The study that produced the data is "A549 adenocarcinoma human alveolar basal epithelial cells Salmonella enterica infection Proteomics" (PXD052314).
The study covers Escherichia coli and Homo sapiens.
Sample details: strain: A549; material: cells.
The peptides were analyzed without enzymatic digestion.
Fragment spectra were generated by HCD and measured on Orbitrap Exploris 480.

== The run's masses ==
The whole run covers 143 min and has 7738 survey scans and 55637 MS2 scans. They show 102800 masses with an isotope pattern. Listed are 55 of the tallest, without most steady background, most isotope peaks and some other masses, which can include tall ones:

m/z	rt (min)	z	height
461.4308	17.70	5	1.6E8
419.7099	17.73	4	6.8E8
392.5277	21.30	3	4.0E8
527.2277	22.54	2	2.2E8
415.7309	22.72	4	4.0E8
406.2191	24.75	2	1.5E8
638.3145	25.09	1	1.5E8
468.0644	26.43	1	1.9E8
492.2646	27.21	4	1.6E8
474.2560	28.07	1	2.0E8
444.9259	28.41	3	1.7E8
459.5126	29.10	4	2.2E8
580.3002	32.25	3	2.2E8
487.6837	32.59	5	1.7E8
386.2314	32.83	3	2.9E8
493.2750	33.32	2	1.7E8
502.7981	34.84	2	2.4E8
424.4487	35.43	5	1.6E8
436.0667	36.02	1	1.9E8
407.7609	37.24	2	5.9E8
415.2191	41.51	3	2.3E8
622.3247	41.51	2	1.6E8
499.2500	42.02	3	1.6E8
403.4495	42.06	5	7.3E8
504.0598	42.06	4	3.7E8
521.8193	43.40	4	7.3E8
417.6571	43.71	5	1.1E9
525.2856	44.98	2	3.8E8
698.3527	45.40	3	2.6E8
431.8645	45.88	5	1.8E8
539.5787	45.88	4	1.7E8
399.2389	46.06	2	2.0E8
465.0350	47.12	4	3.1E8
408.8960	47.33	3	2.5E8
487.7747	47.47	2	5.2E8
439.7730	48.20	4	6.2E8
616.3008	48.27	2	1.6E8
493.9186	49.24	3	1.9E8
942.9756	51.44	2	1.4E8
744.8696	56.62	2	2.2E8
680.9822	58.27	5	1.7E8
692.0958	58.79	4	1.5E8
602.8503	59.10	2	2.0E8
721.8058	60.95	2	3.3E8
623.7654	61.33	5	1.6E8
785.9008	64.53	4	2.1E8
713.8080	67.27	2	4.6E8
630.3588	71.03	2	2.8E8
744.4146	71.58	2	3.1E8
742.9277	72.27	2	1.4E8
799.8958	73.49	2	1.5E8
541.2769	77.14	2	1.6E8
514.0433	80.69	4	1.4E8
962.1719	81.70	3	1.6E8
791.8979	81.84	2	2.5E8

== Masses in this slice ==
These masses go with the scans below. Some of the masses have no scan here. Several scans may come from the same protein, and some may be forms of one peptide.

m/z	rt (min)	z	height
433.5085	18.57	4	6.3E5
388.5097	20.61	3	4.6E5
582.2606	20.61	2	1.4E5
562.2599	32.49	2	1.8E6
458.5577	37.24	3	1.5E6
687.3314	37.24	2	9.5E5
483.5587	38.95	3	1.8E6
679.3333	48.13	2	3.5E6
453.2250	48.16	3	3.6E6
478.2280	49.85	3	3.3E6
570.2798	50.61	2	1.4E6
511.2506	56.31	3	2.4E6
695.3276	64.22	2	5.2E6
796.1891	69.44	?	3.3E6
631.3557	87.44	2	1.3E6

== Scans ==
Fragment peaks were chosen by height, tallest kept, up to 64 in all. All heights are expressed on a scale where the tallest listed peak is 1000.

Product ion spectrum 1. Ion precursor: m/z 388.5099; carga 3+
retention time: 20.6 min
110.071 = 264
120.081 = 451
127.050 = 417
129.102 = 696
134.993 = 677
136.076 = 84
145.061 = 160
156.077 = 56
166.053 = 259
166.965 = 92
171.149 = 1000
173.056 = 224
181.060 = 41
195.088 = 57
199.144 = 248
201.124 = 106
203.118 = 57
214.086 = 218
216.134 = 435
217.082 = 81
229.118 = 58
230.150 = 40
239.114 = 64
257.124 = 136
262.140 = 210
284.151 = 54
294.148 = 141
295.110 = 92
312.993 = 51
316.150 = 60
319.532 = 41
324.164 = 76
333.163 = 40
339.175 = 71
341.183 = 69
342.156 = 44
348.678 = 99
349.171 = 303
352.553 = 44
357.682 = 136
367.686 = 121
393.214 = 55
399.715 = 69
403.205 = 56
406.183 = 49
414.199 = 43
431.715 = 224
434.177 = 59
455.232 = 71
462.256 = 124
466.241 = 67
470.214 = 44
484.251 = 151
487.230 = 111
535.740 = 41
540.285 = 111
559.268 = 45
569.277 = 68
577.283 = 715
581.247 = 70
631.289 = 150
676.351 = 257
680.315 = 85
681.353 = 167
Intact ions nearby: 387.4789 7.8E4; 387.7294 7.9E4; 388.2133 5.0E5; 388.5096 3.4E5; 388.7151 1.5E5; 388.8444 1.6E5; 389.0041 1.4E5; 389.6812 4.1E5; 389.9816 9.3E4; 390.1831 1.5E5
ID: GDEGAGHFVKM(ox) (confidence 99%)
Assignments: immonium F = 120.081, immonium H = 110.071, y1 = 166.053, b2 = 173.056, y8(2+) = 431.715, a2 = 145.061, y2 = 294.148, y6(2+) = 367.686, y9-18(2+) = 487.230, y4 = 540.285, y5(2+) = 339.175, y8-64(2+) = 399.715, y7(2+) = 403.205, y3 = 393.214, int GHF = 342.156, y2-64 = 230.150

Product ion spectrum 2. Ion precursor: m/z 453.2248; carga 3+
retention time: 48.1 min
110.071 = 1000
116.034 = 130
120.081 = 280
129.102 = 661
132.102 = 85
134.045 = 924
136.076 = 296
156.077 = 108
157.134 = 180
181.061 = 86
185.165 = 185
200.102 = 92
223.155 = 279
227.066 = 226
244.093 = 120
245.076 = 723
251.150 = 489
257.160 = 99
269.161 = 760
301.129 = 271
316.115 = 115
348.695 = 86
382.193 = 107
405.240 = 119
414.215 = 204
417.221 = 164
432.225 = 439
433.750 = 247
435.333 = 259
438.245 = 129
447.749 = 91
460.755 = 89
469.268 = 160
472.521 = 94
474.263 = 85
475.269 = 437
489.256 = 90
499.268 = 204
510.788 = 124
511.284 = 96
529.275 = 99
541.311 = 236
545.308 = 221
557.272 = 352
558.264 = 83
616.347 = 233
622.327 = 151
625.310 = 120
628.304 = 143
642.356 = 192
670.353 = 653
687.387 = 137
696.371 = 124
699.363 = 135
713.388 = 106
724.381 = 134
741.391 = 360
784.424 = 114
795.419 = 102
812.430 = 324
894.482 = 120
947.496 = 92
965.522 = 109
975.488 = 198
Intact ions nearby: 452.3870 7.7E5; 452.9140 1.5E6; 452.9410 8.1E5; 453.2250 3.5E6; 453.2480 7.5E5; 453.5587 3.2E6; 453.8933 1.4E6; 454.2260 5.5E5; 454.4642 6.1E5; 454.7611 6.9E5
ID: HLMKDVLGMAQD (confidence 99%)
Assignments: immonium H = 110.071, y1 = 134.045, y2-17 = 245.076, b2 = 251.150, a2 = 223.155, b6 = 724.381, y1-18 = 116.034, y2-18 = 244.093, b5 = 625.310, b8 = 894.482, y3-17 = 316.115, b3 = 382.193, b8(2+) = 447.749

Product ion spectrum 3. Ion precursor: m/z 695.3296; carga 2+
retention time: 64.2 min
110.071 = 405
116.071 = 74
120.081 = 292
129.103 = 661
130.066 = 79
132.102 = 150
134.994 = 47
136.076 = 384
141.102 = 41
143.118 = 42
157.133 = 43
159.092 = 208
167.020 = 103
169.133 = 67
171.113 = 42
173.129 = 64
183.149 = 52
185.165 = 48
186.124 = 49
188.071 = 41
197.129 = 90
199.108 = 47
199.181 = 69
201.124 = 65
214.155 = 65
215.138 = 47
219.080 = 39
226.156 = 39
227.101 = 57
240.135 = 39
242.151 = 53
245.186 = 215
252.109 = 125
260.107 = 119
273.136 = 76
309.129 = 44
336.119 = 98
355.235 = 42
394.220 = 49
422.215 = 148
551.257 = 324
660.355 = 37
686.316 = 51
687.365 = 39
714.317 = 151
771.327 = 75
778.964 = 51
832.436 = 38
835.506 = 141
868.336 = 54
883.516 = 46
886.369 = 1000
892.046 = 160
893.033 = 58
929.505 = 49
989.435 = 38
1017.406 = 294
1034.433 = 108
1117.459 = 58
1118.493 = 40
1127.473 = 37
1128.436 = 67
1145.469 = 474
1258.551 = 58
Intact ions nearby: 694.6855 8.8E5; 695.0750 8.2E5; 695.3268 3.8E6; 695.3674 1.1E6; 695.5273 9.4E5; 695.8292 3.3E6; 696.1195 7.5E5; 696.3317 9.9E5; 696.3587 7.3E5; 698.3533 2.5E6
ID: HNGIEYGDMQLI (confidence 99%)
Assignments: b8 = 886.369, b10 = 1145.469, immonium H = 110.071, immonium Y = 136.076, b5 = 551.257, b9 = 1017.406, y2 = 245.186, b6 = 714.317, y1 = 132.102, b4 = 422.215, b2 = 252.109, int MQ = 260.107, int YGD = 336.119, b10-17 = 1128.436, int QL-28 = 214.155, b11 = 1258.551, int QL = 242.151, parent-18(2+) = 686.316, a4 = 394.220, b3 = 309.129, y3-18 = 355.235, int GI = 171.113, int GI-28 = 143.118

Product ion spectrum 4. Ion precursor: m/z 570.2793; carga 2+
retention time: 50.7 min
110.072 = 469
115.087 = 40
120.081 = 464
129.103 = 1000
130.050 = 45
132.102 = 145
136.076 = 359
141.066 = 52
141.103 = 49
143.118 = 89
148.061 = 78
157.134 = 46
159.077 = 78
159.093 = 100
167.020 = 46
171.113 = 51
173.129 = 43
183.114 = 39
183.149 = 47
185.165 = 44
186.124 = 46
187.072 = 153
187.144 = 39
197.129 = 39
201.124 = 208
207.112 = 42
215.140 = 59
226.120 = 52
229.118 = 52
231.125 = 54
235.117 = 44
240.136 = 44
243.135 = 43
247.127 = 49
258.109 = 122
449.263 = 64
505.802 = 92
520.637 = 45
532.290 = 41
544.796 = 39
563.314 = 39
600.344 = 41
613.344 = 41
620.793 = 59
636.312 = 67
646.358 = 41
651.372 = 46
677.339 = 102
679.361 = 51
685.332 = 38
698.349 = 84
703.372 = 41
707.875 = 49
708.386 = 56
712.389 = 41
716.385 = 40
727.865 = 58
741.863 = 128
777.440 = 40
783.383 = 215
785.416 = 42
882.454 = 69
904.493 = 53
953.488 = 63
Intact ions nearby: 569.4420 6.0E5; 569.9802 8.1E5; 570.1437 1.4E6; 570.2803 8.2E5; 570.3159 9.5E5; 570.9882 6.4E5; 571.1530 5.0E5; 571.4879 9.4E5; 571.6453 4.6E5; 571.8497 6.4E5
ID: GEAVFARCLSS (confidence 70%)
Assignments: immonium F = 120.081, y7 = 783.383, b2 = 187.072, b3 = 258.109, a2 = 159.077, y8 = 882.454, y6 = 636.312, y9 = 953.488

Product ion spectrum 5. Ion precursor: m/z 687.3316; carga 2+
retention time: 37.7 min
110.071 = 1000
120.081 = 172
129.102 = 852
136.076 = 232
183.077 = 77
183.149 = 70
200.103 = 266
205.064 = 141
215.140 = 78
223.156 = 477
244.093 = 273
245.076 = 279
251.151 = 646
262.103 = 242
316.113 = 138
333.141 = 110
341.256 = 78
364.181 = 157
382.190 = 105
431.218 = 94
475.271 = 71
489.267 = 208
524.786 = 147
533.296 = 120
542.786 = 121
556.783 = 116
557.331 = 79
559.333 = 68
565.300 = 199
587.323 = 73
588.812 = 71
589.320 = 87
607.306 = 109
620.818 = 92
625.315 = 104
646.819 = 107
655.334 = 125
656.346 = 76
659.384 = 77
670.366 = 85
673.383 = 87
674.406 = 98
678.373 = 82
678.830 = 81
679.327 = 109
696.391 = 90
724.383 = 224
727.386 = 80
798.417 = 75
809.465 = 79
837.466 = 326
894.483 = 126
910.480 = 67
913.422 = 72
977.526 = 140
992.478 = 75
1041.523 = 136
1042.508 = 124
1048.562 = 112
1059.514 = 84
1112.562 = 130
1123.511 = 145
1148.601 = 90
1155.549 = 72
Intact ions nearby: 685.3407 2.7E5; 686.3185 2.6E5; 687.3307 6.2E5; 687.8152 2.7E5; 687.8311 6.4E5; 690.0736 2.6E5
Against scan 2, the neutral mass is about 16.00 Da heavier. Recurring here: scan 2's b2, b3, b5, b6 and b8.
ID: HLMKDVLGM(ox)AQD (confidence 99%)
Assignments: immonium H = 110.071, b2 = 251.151, a2 = 223.156, b7 = 837.466, y2-17 = 245.076, y2-18 = 244.093, int AQ = 200.103, y2 = 262.103, b6 = 724.383, b3-18 = 364.181, y10 = 1123.511, int GM(ox) = 205.064, b9-64 = 977.526, y3-17 = 316.113, b9 = 1041.523, b10 = 1112.562, b8 = 894.483, parent-64(2+) = 655.334, b10(2+) = 556.783, b10-64 = 1048.562, y3 = 333.141, b5-18 = 607.306, b3 = 382.190, b5 = 625.315, b11(2+) = 620.818, a6 = 696.391, y10-64 = 1059.514, y9 = 992.478

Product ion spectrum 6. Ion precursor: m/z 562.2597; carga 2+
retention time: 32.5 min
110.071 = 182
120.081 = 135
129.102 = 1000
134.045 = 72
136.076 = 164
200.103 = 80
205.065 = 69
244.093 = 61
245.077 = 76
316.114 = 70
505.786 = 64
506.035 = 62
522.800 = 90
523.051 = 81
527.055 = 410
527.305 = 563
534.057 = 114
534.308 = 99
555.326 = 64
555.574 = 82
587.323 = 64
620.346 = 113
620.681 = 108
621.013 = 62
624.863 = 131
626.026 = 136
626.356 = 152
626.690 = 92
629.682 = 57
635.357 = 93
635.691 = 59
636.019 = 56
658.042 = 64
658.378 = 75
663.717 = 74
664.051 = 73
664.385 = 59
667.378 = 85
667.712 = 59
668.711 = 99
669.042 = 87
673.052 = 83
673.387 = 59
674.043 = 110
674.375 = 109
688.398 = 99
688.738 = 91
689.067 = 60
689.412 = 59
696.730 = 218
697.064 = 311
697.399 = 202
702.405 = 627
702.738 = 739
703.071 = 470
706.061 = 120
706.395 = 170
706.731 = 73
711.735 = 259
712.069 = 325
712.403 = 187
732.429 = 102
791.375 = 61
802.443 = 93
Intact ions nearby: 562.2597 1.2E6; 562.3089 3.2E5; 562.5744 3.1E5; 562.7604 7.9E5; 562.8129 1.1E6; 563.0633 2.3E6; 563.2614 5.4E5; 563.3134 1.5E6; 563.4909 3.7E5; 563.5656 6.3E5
ID: MKDVLGM(ox)AQD (confidence 85%)
Assignments: y2-17 = 245.077, y1 = 134.045, y3-17 = 316.114, b5 = 587.323, y2-18 = 244.093, b7 = 791.375

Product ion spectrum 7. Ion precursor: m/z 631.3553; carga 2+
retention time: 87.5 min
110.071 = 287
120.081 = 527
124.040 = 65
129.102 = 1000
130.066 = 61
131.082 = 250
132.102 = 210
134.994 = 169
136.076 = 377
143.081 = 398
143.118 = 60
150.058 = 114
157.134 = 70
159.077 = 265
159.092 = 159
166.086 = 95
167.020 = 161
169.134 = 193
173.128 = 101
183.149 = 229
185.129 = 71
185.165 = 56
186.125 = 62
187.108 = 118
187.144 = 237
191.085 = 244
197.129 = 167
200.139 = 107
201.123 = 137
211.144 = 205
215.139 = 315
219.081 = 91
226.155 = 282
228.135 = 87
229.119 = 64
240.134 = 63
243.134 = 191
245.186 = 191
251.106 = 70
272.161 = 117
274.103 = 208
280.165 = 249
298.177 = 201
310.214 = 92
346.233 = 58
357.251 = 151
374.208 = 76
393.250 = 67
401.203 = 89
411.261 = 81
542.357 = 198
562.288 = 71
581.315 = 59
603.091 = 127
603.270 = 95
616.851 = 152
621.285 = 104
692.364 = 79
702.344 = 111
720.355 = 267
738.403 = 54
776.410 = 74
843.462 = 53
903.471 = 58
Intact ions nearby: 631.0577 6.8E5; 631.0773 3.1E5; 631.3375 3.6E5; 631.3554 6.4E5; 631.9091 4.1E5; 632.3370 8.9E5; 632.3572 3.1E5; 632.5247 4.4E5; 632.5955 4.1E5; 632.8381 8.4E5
ID: SALEYGVPVTLI (confidence 99%)
Assignments: immonium Y = 136.076, b7 = 720.355, b2 = 159.077, a2 = 131.082, int PVT-18 = 280.165, y1 = 132.102, int PVT = 298.177, y5 = 542.357, y2 = 245.186, b3 = 272.161, b7-18 = 702.344, b6 = 621.285, b6-18 = 603.270, b4 = 401.203, int PVTL = 411.261, a7 = 692.364, y3 = 346.233

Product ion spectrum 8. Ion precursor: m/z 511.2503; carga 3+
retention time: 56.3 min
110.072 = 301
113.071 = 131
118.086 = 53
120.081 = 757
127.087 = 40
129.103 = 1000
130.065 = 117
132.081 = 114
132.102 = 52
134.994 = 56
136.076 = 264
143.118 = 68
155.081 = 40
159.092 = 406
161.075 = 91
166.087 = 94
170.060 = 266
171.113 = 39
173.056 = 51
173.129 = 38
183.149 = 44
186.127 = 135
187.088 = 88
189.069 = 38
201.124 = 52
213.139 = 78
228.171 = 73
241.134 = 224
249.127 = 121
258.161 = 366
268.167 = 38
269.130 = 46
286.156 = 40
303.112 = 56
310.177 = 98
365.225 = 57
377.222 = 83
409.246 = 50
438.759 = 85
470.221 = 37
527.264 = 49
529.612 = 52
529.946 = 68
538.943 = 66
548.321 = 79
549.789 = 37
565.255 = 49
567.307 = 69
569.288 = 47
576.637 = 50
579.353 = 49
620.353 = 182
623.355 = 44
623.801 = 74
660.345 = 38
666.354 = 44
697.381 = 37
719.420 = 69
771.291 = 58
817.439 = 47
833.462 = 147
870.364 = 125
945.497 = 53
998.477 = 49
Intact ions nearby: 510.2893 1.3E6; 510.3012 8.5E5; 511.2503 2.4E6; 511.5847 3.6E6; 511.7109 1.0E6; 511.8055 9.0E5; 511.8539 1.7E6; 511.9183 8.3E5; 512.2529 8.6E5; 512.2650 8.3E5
ID: WVGDEGAGHFVKMV (confidence 99%)
Assignments: immonium F = 120.081, immonium W = 159.092, a2 = 258.161, immonium H = 110.072, y2 = 249.127, y3 = 377.222, y12(2+) = 623.801, y1 = 118.086, y9 = 945.497, y7 = 817.439, y5 = 623.355, b2 = 286.156

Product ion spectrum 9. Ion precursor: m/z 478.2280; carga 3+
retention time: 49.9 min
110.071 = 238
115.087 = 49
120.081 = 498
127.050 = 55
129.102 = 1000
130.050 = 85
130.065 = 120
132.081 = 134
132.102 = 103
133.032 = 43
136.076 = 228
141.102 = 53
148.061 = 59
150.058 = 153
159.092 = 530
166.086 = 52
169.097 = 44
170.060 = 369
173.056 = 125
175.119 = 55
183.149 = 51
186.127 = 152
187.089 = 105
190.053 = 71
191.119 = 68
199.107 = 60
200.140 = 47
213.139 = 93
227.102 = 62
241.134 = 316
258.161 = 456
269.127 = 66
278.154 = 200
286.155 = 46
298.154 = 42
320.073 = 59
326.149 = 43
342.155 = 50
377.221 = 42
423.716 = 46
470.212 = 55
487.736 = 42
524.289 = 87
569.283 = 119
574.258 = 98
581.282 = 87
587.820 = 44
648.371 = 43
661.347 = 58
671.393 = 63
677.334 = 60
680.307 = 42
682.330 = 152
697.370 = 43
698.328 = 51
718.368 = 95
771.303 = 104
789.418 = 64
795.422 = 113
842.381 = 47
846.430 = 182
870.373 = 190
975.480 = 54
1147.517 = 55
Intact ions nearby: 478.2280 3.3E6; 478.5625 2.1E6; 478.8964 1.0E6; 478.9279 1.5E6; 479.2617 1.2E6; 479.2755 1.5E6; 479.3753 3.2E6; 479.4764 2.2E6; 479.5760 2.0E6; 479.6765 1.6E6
Compared with scan 8, this peptide measures about 99.07 Da lighter. The peaks in common include scan 8's b2. Shifted by that mass: scan 8's y2 to 150.058 (y1 here), y3 to 278.154 (y2 here), y5 to 524.289 (y4 here), y7 to 718.368 (y6 here), y9 to 846.430 (y8 here).
ID: WVGDEGAGHFVKM (confidence 99%)
Assignments: immonium W = 159.092, immonium F = 120.081, a2 = 258.161, immonium H = 110.071, y2 = 278.154, y8 = 846.430, y1 = 150.058, y11(2+) = 574.258, y6 = 718.368, y4 = 524.289, y7 = 789.418, y5 = 661.347, y11 = 1147.517, y9 = 975.480, int GHF = 342.155, y8(2+) = 423.716, b2 = 286.155, y3 = 377.221

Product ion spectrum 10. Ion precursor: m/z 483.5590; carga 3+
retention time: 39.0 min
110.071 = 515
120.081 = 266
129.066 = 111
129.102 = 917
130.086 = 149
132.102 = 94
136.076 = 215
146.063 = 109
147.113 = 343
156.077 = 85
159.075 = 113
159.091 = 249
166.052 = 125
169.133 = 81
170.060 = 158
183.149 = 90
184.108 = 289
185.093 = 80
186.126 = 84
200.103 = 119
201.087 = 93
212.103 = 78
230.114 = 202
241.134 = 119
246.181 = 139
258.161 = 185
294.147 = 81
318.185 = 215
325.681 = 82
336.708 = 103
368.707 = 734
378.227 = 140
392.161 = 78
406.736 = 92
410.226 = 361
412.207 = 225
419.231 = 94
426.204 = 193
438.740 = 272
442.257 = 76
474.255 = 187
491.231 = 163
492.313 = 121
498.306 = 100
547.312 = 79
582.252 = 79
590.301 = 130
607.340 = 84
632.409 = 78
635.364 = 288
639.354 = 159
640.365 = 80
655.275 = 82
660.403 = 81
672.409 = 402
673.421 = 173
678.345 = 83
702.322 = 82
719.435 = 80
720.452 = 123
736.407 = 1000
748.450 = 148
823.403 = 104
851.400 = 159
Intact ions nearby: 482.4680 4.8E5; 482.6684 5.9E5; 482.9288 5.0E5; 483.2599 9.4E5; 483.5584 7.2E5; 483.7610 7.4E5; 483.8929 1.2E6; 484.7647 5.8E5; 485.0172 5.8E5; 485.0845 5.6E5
Against scan 9, the neutral mass is about 15.99 Da heavier. Moved by the same mass, divided by the ion's charge: that scan's y1 to 166.052, y2 to 294.147, y11(2+) to 582.252.
ID: WVGDEGAGHFVKM(ox) (confidence 90%)
Assignments: immonium H = 110.071, immonium F = 120.081, immonium W = 159.091, a2 = 258.161, y1 = 166.052, y2 = 294.147, y11(2+) = 582.252

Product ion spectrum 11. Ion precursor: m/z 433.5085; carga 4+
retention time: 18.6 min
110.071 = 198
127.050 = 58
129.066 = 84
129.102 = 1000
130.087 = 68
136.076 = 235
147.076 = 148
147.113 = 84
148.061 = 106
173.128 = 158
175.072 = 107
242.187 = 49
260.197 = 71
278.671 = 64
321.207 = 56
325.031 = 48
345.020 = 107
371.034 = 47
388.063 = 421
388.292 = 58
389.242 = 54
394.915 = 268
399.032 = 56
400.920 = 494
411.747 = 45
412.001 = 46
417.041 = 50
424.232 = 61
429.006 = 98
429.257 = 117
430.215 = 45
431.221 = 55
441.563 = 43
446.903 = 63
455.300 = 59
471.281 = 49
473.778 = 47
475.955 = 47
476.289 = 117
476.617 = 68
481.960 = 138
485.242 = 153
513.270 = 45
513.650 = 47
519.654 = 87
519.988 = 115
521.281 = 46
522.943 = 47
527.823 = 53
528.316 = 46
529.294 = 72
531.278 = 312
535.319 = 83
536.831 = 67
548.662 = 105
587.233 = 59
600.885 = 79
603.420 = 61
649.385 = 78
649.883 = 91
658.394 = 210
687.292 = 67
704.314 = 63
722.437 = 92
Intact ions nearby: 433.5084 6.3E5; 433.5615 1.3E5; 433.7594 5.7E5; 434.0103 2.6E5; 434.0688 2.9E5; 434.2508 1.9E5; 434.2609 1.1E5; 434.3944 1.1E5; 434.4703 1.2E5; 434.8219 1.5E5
ID: SSLKDERIQASKKLK (confidence 99%)
Assignments: y1-18 = 129.102, y10(3+) = 400.920, b5 = 531.278, y11(2+) = 658.394, a2 = 147.076, y12(3+) = 481.960, parent-17(4+) = 429.257, y13(3+) isotope = 519.988, b2 = 175.072, y14(3+) = 548.662, parent-18(4+) = 429.006, y12(2+) = 722.437, y11-18(2+) isotope = 649.883, y13(3+) = 519.654, y1 = 147.113, y11-18(2+) = 649.385, y2 = 260.197, y1-17 = 130.087, y5 = 603.420, y3 = 388.292, y2-18 = 242.187, b5-18 = 513.270

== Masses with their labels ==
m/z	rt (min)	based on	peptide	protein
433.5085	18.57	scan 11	SSLKDERIQASKKLK	PGD
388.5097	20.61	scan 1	GDEGAGHFVKM(ox)	PGD
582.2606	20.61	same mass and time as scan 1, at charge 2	GDEGAGHFVKM(ox)	PGD
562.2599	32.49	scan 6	MKDVLGM(ox)AQD	PGD
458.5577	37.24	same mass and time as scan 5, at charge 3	HLMKDVLGM(ox)AQD	PGD
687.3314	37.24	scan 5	HLMKDVLGM(ox)AQD	PGD
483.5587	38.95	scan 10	WVGDEGAGHFVKM(ox)	PGD
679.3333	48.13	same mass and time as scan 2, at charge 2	HLMKDVLGMAQD	PGD
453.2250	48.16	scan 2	HLMKDVLGMAQD	PGD
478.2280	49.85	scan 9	WVGDEGAGHFVKM	PGD
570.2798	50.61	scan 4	GEAVFARCLSS (uncertain)	PGD, if the peptide is right
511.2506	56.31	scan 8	WVGDEGAGHFVKMV	PGD
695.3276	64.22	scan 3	HNGIEYGDMQLI	PGD
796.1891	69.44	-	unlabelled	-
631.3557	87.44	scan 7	SALEYGVPVTLI	PGD

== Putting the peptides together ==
- Scans 1, 2, 3, 5, 6, 7, 8, 9, 10 and 11: 8 peptides of 6-phosphogluconate dehydrogenase, decarboxylating (PGD, P52209). These scans cover residues 173-198, 203-214, 270-281 and 291-305 of its 483 residues. Scan 4 may belong here too.